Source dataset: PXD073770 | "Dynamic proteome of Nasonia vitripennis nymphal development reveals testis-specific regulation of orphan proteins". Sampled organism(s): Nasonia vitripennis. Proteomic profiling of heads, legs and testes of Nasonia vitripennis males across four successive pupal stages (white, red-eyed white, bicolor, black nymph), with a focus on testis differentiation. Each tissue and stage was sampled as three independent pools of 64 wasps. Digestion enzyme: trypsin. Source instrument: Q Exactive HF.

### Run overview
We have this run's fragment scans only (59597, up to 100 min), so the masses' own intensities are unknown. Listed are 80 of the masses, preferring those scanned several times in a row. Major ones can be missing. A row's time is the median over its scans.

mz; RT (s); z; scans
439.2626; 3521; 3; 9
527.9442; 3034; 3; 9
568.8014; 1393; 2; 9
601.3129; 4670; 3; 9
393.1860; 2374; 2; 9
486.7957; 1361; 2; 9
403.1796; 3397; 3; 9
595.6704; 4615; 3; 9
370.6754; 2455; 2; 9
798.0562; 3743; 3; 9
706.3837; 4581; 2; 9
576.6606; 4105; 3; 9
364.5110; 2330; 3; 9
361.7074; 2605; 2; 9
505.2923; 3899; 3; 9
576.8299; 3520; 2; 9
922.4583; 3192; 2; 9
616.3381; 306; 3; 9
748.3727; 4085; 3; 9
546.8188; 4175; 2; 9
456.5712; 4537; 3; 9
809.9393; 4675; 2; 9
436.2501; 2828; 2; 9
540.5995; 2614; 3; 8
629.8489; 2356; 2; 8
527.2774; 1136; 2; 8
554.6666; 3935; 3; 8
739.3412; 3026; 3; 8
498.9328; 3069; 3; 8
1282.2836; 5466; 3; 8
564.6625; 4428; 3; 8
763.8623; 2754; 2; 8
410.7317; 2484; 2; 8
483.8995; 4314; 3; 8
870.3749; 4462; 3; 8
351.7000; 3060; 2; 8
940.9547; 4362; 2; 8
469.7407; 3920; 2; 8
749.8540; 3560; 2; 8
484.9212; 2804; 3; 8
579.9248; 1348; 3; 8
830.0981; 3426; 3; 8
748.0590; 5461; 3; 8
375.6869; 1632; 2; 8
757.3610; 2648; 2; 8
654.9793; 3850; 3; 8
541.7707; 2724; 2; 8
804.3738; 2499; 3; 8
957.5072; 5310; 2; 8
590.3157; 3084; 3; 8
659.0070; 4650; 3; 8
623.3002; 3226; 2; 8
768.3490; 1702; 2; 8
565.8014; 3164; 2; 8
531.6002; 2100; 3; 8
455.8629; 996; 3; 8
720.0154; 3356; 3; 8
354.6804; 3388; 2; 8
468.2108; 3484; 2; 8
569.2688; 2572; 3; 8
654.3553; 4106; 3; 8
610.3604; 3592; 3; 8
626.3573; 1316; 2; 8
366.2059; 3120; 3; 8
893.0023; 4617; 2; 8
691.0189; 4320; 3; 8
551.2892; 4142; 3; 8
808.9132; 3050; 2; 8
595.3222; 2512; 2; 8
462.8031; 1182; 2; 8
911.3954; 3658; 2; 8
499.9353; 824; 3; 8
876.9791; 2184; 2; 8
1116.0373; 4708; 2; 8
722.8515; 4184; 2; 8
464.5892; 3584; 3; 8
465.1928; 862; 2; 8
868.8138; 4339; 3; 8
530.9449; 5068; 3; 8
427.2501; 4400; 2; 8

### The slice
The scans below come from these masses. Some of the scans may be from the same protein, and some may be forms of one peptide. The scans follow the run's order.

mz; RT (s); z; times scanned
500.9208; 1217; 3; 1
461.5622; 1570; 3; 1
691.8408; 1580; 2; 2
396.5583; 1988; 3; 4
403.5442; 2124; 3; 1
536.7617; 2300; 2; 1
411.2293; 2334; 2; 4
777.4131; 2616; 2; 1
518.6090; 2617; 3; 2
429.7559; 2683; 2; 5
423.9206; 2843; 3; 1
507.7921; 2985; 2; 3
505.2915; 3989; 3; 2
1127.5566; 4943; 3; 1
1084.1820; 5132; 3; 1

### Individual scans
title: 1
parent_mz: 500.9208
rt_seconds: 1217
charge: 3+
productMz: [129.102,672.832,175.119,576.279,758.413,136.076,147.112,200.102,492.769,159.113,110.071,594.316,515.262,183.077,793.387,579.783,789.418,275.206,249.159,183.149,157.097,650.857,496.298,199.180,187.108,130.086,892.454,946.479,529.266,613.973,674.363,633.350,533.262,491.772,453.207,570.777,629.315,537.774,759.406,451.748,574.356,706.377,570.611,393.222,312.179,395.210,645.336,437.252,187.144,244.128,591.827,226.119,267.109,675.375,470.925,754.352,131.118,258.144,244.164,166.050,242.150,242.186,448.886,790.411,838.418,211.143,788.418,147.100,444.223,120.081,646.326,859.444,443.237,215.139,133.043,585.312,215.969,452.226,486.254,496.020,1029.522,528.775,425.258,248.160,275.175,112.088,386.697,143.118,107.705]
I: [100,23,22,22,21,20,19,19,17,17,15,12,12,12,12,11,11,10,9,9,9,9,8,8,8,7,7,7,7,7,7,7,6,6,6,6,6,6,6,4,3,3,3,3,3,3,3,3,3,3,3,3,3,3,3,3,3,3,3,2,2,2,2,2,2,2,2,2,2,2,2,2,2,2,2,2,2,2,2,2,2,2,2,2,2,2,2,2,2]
Candidates:
1. GVSVEHVC(cam)HAIHR [confident, 99%]
Peak labels:
110.071 → H immonium
112.088 → R-NH3 immonium
129.102 → a2
133.043 → C(cam) immonium
157.097 → b2
175.119 → y1
226.119 → b3-H2O
244.128 → b3
312.179 → y2
425.258 → y3
453.207 → SVEH internal
496.298 → y4
515.262 → y8 2+
570.777 → y9-H2O 2+
579.783 → y9 2+
629.315 → y10 2+
633.350 → y5
672.832 → y11 2+
793.387 → y6
892.454 → y7
1029.522 → y8

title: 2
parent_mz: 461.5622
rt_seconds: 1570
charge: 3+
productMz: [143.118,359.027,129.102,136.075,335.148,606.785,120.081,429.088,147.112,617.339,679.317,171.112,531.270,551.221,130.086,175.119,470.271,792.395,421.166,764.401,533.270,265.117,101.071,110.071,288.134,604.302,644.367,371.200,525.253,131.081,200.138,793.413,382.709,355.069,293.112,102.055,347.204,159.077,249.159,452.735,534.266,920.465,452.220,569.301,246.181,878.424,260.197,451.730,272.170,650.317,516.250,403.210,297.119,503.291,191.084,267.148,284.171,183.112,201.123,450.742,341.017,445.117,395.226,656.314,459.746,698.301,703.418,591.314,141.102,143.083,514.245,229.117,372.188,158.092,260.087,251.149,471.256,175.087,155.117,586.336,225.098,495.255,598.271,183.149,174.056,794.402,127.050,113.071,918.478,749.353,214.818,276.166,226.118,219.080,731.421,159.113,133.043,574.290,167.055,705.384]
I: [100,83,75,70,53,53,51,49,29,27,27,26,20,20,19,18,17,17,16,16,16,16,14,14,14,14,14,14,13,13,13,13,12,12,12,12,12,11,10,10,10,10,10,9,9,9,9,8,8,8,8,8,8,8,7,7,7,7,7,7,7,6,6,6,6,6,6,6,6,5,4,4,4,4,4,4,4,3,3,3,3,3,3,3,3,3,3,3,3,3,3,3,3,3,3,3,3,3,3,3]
Candidates:
1. AVYEQLKTDC(cam)R [confident, 99%]
Peak labels:
101.071 → Q immonium
102.055 → E immonium
133.043 → C(cam) immonium
136.075 → Y immonium
143.118 → a2
158.092 → y1-NH3
171.112 → b2
175.119 → y1
335.148 → y2
451.730 → y7-H2O 2+
452.220 → y7-NH3 2+
516.250 → b9-NH3 2+
525.253 → y8 2+
551.221 → y4
598.271 → y9-NH3 2+
606.785 → y9 2+
656.314 → y10 2+
679.317 → y5
792.395 → y6
920.465 → y7
Apparently also in the isolation window: GTFFVSHK/2 at m/z 461.74, with y1 147.112, b2 159.077, y2 284.171, y3 371.200, y4 470.271, y5 617.339, y6 764.401

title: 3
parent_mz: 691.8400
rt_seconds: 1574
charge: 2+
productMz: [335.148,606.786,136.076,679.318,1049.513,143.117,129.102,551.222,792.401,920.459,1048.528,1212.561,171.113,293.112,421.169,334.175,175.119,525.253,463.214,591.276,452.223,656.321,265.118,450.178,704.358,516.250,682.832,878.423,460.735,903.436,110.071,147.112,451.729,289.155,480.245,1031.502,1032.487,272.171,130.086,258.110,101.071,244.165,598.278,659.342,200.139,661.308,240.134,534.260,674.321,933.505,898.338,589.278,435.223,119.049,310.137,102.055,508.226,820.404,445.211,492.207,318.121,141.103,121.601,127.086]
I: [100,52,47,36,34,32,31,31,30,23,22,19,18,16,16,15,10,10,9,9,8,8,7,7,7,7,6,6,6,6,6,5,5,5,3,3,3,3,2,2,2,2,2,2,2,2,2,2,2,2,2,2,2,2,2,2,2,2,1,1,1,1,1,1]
The same neutral mass as scan 2, in a different charge state and at about the same time. Shared peaks include scan 2's y2, y4, y5, y6, y7, y8 2+, y9 2+ and y10 2+.
Candidates:
1. AVYEQLKTDC(cam)R [confident, 99%]
Peak labels:
101.071 → Q immonium
102.055 → E immonium
136.076 → Y immonium
143.117 → a2
171.113 → b2
175.119 → y1
258.110 → EQ internal
265.118 → YE-CO internal
293.112 → YE internal
318.121 → y2-NH3
334.175 → b3
335.148 → y2
421.169 → YEQ internal
435.223 → a4
445.211 → b4-H2O
450.178 → y3
451.729 → y7-H2O 2+
452.223 → y7-NH3 2+
460.735 → y7 2+
463.214 → b4
516.250 → b9-NH3 2+
525.253 → y8 2+
551.222 → y4
591.276 → b5
598.278 → y9-NH3 2+
606.786 → y9 2+
656.321 → y10 2+
661.308 → y5-H2O
679.318 → y5
682.832 → p-H2O 2+
704.358 → b6
792.401 → y6
903.436 → y7-NH3
920.459 → y7
933.505 → b8
1031.502 → b9-NH3
1032.487 → y8-NH3
1048.528 → b9
1049.513 → y8
1212.561 → y9

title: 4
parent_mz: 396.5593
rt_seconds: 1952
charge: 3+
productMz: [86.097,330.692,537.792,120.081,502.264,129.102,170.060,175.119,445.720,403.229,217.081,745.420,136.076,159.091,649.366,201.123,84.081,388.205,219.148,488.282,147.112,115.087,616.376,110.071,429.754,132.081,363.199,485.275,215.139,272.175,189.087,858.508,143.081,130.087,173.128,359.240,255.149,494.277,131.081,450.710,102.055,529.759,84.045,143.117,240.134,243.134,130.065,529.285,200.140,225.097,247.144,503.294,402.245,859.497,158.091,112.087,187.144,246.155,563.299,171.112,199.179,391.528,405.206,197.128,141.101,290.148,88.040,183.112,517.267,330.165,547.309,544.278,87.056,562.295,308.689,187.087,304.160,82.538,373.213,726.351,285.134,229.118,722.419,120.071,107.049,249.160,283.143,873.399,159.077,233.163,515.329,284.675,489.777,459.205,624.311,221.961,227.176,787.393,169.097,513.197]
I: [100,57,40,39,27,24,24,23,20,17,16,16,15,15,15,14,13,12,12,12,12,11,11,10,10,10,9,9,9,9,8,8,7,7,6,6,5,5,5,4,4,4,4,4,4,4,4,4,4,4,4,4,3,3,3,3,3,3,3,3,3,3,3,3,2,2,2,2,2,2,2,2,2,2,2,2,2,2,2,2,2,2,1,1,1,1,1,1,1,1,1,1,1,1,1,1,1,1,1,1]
Candidates:
1. ISEIEKEIAR [confident, 99%]
Peak labels:
84.045 → E-H2O immonium
84.081 → K-NH3 immonium
86.097 → L/I immonium
102.055 → E immonium
112.087 → R-NH3 immonium
158.091 → y1-NH3
173.128 → a2
175.119 → y1
183.112 → b2-H2O
201.123 → b2
246.155 → y2
308.689 → y5 2+
330.165 → b3
359.240 → y3
373.213 → y6 2+
429.754 → y7 2+
459.205 → SEIE internal
485.275 → y8-H2O 2+
488.282 → y4
494.277 → y8 2+
537.792 → y9 2+
616.376 → y5
745.420 → y6
858.508 → y7

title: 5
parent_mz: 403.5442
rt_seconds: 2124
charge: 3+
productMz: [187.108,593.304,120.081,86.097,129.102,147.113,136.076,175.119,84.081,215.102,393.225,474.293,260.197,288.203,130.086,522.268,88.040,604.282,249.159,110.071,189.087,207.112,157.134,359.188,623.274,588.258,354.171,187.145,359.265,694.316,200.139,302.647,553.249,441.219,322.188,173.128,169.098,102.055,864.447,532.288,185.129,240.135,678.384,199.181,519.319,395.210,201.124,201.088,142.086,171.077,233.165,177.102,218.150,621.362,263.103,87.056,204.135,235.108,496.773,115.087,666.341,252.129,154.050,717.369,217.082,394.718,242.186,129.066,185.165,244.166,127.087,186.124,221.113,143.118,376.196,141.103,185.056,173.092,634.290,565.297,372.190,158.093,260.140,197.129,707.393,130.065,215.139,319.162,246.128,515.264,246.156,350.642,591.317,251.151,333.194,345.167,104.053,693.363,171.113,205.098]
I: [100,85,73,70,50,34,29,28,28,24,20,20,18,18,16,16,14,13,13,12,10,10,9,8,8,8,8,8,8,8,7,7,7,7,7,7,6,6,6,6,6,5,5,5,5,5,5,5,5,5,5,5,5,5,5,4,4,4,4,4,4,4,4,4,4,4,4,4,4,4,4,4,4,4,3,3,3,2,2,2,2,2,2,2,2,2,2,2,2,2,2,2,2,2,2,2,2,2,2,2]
Candidates:
1. SEKGEGFDVLK [confident, 99%]
Peak labels:
84.081 → K-NH3 immonium
86.097 → L/I immonium
88.040 → D immonium
102.055 → E immonium
120.081 → F immonium
129.102 → y1-H2O
130.086 → y1-NH3
147.113 → y1
173.092 → b3 2+
189.087 → a2
217.082 → b2
242.186 → y2-H2O
260.197 → y2
359.265 → y3
372.190 → KGEG internal
395.210 → y7-H2O 2+
474.293 → y4
496.773 → y9 2+
588.258 → b6
621.362 → y5
678.384 → y6
864.447 → y8

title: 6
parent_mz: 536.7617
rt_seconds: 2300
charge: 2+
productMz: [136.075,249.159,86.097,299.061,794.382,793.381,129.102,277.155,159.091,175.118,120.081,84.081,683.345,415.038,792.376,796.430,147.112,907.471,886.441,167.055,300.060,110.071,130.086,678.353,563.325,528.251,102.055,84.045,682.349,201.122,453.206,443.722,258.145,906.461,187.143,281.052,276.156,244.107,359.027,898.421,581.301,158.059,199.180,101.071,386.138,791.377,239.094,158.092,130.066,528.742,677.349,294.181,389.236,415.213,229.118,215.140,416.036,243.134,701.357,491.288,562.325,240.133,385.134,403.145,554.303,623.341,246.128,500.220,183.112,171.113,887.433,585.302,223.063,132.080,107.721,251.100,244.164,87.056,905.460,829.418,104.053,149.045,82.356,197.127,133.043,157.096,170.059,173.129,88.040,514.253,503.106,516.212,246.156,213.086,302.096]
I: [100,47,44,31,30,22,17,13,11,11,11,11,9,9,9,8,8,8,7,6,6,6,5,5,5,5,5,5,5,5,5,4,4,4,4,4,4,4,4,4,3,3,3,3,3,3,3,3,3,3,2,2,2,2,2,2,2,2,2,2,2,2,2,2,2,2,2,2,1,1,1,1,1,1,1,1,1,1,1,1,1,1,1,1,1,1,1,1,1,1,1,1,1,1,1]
Candidates:
1. WGFTKYDR [confident, 99%]
Peak labels:
84.081 → K-NH3 immonium
88.040 → D immonium
120.081 → F immonium
136.075 → Y immonium
158.092 → y1-NH3
159.091 → W immonium
175.118 → y1
244.107 → b2
415.213 → y6 2+
443.722 → y7 2+
453.206 → y3
528.251 → p-NH3 2+
581.301 → y4
682.349 → y5
829.418 → y6
886.441 → y7

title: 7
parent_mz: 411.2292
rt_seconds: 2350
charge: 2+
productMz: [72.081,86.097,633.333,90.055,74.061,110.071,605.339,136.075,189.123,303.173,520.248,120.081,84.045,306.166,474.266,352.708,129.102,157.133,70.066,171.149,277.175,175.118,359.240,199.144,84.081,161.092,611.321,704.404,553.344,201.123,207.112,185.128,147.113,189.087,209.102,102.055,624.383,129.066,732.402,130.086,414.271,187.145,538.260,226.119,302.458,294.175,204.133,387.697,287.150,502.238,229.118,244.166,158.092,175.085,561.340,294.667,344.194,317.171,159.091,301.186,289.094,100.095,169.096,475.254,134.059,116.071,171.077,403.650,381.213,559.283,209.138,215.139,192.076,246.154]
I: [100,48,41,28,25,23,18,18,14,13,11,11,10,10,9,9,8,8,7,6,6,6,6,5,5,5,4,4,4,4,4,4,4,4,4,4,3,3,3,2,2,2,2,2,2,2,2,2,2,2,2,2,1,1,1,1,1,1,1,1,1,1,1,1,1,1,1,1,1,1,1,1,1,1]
Candidates:
1. FRESLVA [likely, 75%]
2. none of these [unlikely, 25%]
Peak labels:
72.081 → V immonium
84.045 → E-H2O immonium
86.097 → L/I immonium
90.055 → y1
102.055 → E immonium
120.081 → F immonium
189.123 → y2
201.123 → SL internal
287.150 → b2-NH3
317.171 → b5 2+
502.238 → b4-H2O
520.248 → b4
605.339 → a5
633.333 → b5
704.404 → a6
732.402 → b6

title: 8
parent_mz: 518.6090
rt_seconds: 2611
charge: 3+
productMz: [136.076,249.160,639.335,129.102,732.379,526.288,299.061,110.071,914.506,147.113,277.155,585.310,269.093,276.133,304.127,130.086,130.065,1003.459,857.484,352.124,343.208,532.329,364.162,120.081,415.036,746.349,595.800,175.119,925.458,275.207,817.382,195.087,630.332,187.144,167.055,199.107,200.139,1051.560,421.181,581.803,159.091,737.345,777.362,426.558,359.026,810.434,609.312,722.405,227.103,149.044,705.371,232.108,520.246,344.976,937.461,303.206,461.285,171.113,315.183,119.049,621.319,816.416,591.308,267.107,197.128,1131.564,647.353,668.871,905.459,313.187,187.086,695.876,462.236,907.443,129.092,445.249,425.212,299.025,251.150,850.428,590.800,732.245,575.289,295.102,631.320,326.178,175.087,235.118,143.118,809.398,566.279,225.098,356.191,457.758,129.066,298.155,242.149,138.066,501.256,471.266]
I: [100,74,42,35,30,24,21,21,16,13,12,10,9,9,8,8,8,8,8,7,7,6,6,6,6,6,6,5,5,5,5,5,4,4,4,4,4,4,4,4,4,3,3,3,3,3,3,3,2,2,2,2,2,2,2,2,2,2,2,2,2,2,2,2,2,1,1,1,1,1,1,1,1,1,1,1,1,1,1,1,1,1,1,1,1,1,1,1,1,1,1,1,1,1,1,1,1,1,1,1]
Candidates:
1. YLPEHGPLDAWKK [confident, 99%]
Peak labels:
110.071 → H immonium
129.102 → y1-H2O
130.086 → y1-NH3
136.076 → Y immonium
147.113 → y1
159.091 → W immonium
195.087 → HG internal
199.107 → PE-CO internal
227.103 → PE internal
249.160 → a2
267.107 → EH internal
275.207 → y2
277.155 → b2
315.183 → WK internal
356.191 → b3-H2O
364.162 → PEH internal
421.181 → PEHG internal
426.558 → y11 3+
457.758 → y8 2+
461.285 → y3
526.288 → y9 2+
532.329 → y4
581.803 → y10-H2O 2+
590.800 → y10 2+
591.308 → y10 2+ 13C
630.332 → y5-NH3
631.320 → PEHGPL internal
639.335 → y11 2+
647.353 → y5
695.876 → y12 2+
857.484 → y7
914.506 → y8
1051.560 → y9

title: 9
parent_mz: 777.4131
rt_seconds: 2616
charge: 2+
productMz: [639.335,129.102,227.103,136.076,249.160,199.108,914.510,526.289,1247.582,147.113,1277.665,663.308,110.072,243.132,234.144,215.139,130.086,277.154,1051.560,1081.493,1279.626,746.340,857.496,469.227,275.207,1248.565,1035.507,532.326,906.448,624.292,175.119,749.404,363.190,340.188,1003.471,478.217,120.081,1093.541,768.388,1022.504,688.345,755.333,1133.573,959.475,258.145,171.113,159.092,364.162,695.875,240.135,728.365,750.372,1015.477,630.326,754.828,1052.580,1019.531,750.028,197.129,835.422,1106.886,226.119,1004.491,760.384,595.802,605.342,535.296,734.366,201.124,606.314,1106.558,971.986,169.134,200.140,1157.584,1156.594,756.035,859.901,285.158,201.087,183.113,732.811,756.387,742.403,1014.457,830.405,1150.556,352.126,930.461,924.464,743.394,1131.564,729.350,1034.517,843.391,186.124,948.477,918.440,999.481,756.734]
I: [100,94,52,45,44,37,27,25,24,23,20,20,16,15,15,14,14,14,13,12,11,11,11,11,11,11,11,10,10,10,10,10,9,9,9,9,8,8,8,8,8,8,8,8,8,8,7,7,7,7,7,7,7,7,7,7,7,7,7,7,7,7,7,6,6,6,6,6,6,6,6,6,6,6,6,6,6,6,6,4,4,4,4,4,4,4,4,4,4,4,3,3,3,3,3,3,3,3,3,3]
The same neutral mass as scan 8, in a different charge state and at about the same time. Recurring here: scan 8's y2, y4, y7, y8, y9, y9 2+, y11 2+ and y12 2+.
Candidates:
1. YLPEHGPLDAWKK [confident, 99%]
Peak labels:
110.072 → H immonium
129.102 → y1-H2O
130.086 → y1-NH3
136.076 → Y immonium
147.113 → y1
159.092 → W immonium
249.160 → a2
275.207 → y2
277.154 → b2
340.188 → LPE internal
364.162 → PEH internal
526.289 → y9 2+
532.326 → y4
630.326 → y5-NH3
639.335 → y11 2+
695.875 → y12 2+
857.496 → y7
914.510 → y8
1004.491 → b9-H2O
1022.504 → b9
1051.560 → y9
1093.541 → b10
1277.665 → y11
1279.626 → b11

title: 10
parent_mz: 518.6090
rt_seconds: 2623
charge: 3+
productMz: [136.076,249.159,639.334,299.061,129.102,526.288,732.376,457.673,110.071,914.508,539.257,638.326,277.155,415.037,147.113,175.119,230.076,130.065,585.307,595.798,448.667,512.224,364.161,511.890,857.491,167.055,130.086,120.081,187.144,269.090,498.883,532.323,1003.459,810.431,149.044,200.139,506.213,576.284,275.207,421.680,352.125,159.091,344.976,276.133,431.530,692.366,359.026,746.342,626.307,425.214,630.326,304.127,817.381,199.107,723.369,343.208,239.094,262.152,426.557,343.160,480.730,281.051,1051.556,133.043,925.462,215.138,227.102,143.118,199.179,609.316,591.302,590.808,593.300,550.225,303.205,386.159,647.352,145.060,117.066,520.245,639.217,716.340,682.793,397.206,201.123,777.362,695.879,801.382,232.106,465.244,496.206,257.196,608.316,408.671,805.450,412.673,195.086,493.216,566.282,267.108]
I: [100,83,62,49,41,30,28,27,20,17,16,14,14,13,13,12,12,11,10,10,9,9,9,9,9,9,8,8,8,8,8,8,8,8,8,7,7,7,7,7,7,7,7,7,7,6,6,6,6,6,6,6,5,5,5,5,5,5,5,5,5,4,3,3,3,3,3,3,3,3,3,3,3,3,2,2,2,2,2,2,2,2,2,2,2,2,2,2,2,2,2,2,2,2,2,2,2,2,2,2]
Same precursor as scan 8 and at about the same time. Shared peaks include that scan's y7, y8, y9, y9 2+, y10 2+, y11 2+, y11 3+ and y12 2+.
Candidates:
1. YLPEHGPLDAWKK [confident, 99%]
Peak labels:
110.071 → H immonium
129.102 → y1-H2O
130.086 → y1-NH3
136.076 → Y immonium
147.113 → y1
159.091 → W immonium
195.086 → HG internal
199.107 → PE-CO internal
227.102 → PE internal
249.159 → a2
257.196 → y2-H2O
267.108 → EH internal
275.207 → y2
277.155 → b2
364.161 → PEH internal
397.206 → PLDA internal
426.557 → y11 3+
526.288 → y9 2+
532.323 → y4
590.808 → y10 2+
630.326 → y5-NH3
639.334 → y11 2+
647.352 → y5
695.879 → y12 2+
857.491 → y7
914.508 → y8
1051.556 → y9

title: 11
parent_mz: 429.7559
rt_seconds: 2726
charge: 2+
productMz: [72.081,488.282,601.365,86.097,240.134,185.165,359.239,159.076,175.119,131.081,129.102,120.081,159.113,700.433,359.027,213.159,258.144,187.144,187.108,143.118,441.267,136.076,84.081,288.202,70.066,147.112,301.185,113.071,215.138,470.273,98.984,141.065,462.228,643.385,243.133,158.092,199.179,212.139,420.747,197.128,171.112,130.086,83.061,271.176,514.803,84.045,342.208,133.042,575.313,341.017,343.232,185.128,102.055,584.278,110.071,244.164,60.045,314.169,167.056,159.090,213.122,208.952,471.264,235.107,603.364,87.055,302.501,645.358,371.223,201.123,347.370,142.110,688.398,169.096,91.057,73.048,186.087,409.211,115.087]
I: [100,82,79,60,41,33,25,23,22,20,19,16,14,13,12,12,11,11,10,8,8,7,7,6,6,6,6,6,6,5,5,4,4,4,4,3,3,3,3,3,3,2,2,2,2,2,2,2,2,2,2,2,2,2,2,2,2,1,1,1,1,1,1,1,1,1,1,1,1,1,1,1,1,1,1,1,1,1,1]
Candidates:
1. ASVIEALR [confident, 99%]
Peak labels:
60.045 → S immonium
72.081 → V immonium
84.045 → E-H2O immonium
86.097 → L/I immonium
102.055 → E immonium
131.081 → a2
141.065 → b2-H2O
158.092 → y1-NH3
159.076 → b2
159.113 → SV-CO internal
169.096 → SV-H2O internal
175.119 → y1
185.128 → AL internal
185.165 → VI-CO internal
187.108 → SV internal
213.159 → VI internal
215.138 → IE-CO internal
240.134 → b3-H2O
243.133 → IE internal
258.144 → b3
271.176 → y2-NH3
288.202 → y2
301.185 → y5 2+
314.169 → IEA internal
359.239 → y3
420.747 → p-H2O 2+
470.273 → y4-H2O
488.282 → y4
601.365 → y5
700.433 → y6

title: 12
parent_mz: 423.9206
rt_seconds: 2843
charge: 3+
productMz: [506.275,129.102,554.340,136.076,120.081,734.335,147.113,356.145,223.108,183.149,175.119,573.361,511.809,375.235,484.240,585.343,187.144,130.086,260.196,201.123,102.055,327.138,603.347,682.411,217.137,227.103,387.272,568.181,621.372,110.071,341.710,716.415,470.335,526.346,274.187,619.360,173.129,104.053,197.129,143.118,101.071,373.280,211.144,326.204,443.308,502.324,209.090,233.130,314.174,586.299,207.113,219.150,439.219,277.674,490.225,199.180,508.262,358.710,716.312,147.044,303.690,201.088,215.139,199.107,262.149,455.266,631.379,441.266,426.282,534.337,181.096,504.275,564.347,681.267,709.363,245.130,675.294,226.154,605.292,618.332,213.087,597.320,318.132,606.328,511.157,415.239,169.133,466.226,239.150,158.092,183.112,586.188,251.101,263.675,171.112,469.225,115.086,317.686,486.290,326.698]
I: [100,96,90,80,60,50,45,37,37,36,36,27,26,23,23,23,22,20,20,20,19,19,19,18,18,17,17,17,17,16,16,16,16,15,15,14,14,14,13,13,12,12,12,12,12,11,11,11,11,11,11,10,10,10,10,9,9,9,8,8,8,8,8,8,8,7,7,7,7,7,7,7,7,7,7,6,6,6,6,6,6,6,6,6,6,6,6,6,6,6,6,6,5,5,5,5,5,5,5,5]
Candidates:
1. VRIGQPIMSIR [confident, 99%]
Peak labels:
101.071 → Q immonium
104.053 → M immonium
120.081 → b2-NH3 2+
158.092 → y1-NH3
175.119 → y1
239.150 → b2-NH3
245.130 → y4-NH3 2+
277.674 → b5 2+
317.686 → b6-NH3 2+
326.204 → b6 2+
358.710 → y6 2+
375.235 → y3
426.282 → b4
506.275 → y4
526.346 → a5
554.340 → b5
619.360 → y5
716.415 → y6

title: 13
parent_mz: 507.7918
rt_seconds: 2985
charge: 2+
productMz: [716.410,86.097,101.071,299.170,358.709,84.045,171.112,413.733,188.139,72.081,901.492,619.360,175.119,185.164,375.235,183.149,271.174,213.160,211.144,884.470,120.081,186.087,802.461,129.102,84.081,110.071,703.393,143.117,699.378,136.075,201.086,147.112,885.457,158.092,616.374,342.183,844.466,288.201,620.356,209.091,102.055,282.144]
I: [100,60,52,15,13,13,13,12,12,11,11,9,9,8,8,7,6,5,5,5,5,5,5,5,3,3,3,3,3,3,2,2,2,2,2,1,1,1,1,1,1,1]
Relative to scan 12, the neutral mass is about 255.17 Da lighter. Recurring here: scan 12's y1, y3, y5, y6 and y6 2+. Shifted by that mass: scan 12's b4 to 171.112 (b2 here), b5 to 299.170 (b3 here).
Candidates:
1. IGQPIMSIR [confident, 99%]
Peak labels:
84.045 → Q-NH3 immonium
86.097 → L/I immonium
101.071 → Q immonium
143.117 → a2
158.092 → y1-NH3
171.112 → b2
175.119 → y1
183.149 → PI-CO internal
186.087 → GQ internal
211.144 → PI internal
271.174 → a3
282.144 → b3-NH3
288.201 → y2
299.170 → b3
342.183 → PIM internal
358.709 → y6 2+
375.235 → y3
413.733 → y7-H2O 2+
619.360 → y5
699.378 → y6-NH3
716.410 → y6
844.466 → y7
884.470 → y8-NH3
901.492 → y8

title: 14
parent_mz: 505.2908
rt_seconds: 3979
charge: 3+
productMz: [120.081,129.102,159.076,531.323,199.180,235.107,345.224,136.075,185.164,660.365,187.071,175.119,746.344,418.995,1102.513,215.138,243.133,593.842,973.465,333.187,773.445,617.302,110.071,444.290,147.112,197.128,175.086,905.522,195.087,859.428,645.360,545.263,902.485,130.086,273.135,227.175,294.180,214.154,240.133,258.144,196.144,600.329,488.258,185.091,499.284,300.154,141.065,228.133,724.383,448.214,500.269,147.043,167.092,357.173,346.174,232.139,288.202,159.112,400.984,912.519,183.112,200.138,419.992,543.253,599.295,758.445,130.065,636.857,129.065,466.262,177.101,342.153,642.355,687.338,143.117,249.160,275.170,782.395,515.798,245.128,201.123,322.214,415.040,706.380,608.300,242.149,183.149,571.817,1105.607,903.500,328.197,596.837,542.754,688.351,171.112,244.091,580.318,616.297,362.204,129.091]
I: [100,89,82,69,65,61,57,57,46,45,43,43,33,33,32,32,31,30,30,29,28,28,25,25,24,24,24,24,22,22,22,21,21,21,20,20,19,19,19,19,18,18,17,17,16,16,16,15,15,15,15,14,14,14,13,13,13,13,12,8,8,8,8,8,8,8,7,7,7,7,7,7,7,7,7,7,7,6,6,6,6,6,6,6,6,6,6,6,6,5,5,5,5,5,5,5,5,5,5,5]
Candidates:
1. QLLEKELESVGIR [confident, 99%]
Peak labels:
175.119 → y1
214.154 → a2
242.149 → b2
288.202 → y2
328.197 → y3-NH3
345.224 → y3
362.204 → b6-H2O 2+
444.290 → y4
466.262 → b4-H2O
499.284 → p-H2O 3+
500.269 → LEKE internal
515.798 → y9 2+
531.323 → y5
580.318 → y10 2+
636.857 → y11 2+
642.355 → y6-H2O
660.365 → y6
724.383 → b6-NH3
773.445 → y7
902.485 → y8
Apparently also in the isolation window: DALIENLEEGHFK/3 at m/z 505.59, with y1 147.112, b2 187.071, y2 294.180, b3 300.154, y4 488.258, y5 617.302, y6 746.344, y7 859.428, y8 973.465, y9 1102.513

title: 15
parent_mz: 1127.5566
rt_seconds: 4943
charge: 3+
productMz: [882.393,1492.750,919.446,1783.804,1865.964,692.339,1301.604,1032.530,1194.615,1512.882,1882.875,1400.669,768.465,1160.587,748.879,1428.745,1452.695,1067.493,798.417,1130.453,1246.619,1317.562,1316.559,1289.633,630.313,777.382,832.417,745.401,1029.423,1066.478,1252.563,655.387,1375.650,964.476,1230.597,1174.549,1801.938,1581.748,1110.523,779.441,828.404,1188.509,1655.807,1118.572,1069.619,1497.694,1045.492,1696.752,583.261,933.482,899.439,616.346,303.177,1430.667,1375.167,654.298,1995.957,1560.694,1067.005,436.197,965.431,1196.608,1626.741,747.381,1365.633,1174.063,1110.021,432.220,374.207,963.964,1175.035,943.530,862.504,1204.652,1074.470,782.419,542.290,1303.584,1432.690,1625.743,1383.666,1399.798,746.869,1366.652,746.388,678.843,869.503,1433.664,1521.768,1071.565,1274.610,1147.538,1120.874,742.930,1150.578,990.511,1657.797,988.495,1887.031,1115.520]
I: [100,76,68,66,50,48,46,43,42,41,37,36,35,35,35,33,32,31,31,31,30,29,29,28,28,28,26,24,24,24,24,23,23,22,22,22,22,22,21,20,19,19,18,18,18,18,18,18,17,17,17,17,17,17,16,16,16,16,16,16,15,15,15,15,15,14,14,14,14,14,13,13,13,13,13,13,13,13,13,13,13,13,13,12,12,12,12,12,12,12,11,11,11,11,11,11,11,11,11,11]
Candidates:
1. KASVEDFPLC(cam)VHLVSDEYEQLSSEALEAGR via the M+2 peak [probable, 90%]
Peak labels:
303.177 → y3
432.220 → y4
616.346 → y6
630.313 → b6
692.339 → b12 2+
748.879 → b13 2+
777.382 → b7
798.417 → b14 2+
832.417 → y8
899.439 → b16 2+
919.446 → y9
963.964 → b17 2+
1032.530 → y10
1045.492 → b18 2+
1067.005 → y19 2+
1110.021 → b19 2+
1110.523 → b19 2+ 13C
1120.874 → p-H2O 3+
1147.538 → b10
1160.587 → y11
1174.063 → b20 2+
1230.597 → b21 2+
1246.619 → b11
1289.633 → y12
1301.604 → y23 2+
1366.652 → b12-NH3
1375.167 → y24 2+
1383.666 → b12
1432.690 → y25 2+
1452.695 → y13
1581.748 → y14
1625.743 → y29 2+
1696.752 → y15
1783.804 → y16
1882.875 → y17
1995.957 → y18

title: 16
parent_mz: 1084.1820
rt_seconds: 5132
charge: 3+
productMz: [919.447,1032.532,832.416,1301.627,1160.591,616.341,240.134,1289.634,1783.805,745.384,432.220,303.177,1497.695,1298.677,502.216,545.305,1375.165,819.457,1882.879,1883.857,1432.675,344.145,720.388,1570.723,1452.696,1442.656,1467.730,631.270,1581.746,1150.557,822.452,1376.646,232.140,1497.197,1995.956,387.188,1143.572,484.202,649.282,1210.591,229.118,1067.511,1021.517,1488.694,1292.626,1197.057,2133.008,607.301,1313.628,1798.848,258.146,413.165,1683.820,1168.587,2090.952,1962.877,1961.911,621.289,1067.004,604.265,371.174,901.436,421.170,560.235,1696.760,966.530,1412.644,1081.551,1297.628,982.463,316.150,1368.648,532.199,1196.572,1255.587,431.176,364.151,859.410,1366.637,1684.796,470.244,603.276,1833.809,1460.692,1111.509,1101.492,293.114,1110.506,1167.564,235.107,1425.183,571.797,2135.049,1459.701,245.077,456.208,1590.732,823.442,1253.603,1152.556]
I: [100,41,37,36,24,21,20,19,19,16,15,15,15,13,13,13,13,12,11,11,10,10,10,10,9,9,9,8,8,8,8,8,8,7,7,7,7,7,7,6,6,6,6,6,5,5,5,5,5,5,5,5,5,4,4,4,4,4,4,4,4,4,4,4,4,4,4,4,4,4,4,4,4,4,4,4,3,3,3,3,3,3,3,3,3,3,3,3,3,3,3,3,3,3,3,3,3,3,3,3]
Candidates:
1. ASVEDFPLC(cam)VHLVSDEYEQLSSEALEAGR [confident, 99%]
Peak labels:
229.118 → VE internal
232.140 → y2
240.134 → b3-H2O
245.077 → ED internal
258.146 → b3
293.114 → EY internal
303.177 → y3
316.150 → SVE internal
344.145 → VED internal
371.174 → PLC(cam) internal
387.188 → b4
421.170 → YEQ internal
431.176 → SVED internal
432.220 → y4
470.244 → PLC(cam)V internal
484.202 → b5-H2O
502.216 → b5
545.305 → y5
571.797 → y11-H2O 2+
607.301 → PLC(cam)VH internal
616.341 → y6
621.289 → a6
631.270 → b6-H2O
649.282 → b6
720.388 → PLC(cam)VHL internal
745.384 → y7
832.416 → y8
901.436 → y9-H2O
919.447 → y9
1032.532 → y10
1067.004 → y19 2+
1067.511 → y19 2+ 13C
1101.492 → b19-NH3 2+
1143.572 → y11-NH3
1160.591 → y11
1255.587 → b11
1289.634 → y12
1292.626 → y23-H2O 2+
1301.627 → y23 2+
1366.637 → y24-NH3 2+
1375.165 → y24 2+
1432.675 → y25 2+
1452.696 → y13
1467.730 → b13
1488.694 → y26-NH3 2+
1497.197 → y26 2+
1497.695 → y26 2+ 13C
1581.746 → y14
1696.760 → y15
1783.805 → y16
1798.848 → b16
1882.879 → y17
1961.911 → b17
1995.956 → y18
2090.952 → b18
2133.008 → y19

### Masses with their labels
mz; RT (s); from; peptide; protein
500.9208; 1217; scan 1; GVSVEHVC(cam)HAIHR; Developmentally-regulated GTP-binding protein 2 (A0A7M7G457)
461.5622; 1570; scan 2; AVYEQLKTDC(cam)R; Large ribosomal subunit protein uL16 (A0A7M7GGK3)
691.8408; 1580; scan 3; AVYEQLKTDC(cam)R; Large ribosomal subunit protein uL16 (A0A7M7GGK3)
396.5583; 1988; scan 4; ISEIEKEIAR; Developmentally-regulated GTP-binding protein 2 (A0A7M7G457)
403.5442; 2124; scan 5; SEKGEGFDVLK; Developmentally-regulated GTP-binding protein 2 (A0A7M7G457)
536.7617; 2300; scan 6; WGFTKYDR; Large ribosomal subunit protein uL16 (A0A7M7GGK3)
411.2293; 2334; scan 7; FRESLVA (uncertain); Large ribosomal subunit protein uL16 (A0A7M7GGK3), if the peptide is right
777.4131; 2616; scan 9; YLPEHGPLDAWKK; Large ribosomal subunit protein uL16 (A0A7M7GGK3)
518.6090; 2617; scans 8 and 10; YLPEHGPLDAWKK; Large ribosomal subunit protein uL16 (A0A7M7GGK3)
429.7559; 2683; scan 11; ASVIEALR; Large ribosomal subunit protein uL16 (A0A7M7GGK3)
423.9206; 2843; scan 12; VRIGQPIMSIR; Large ribosomal subunit protein uL16 (A0A7M7GGK3)
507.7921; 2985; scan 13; IGQPIMSIR; Large ribosomal subunit protein uL16 (A0A7M7GGK3)
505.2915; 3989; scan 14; QLLEKELESVGIR; Developmentally-regulated GTP-binding protein 2 (A0A7M7G457)
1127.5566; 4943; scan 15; KASVEDFPLC(cam)VHLVSDEYEQLSSEALEAGR via the M+2 peak; Large ribosomal subunit protein uL16 (A0A7M7GGK3)
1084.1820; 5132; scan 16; ASVEDFPLC(cam)VHLVSDEYEQLSSEALEAGR; Large ribosomal subunit protein uL16 (A0A7M7GGK3)

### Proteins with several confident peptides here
- Scans 1, 4, 5 and 14: 4 peptides of Developmentally-regulated GTP-binding protein 2 (100118319, A0A7M7G457). These scans cover residues 7-16, 48-58, 156-168 and 311-323 of its 363 residues.
- Scans 2, 3, 6, 8, 9, 10, 11, 12, 13, 15 and 16: 8 peptides of Large ribosomal subunit protein uL16 (100120189, A0A7M7GGK3). These scans cover residues 40-69, 129-139, 146-153, 171-189 and 199-211 of its 218 residues. Scan 7 may belong here too.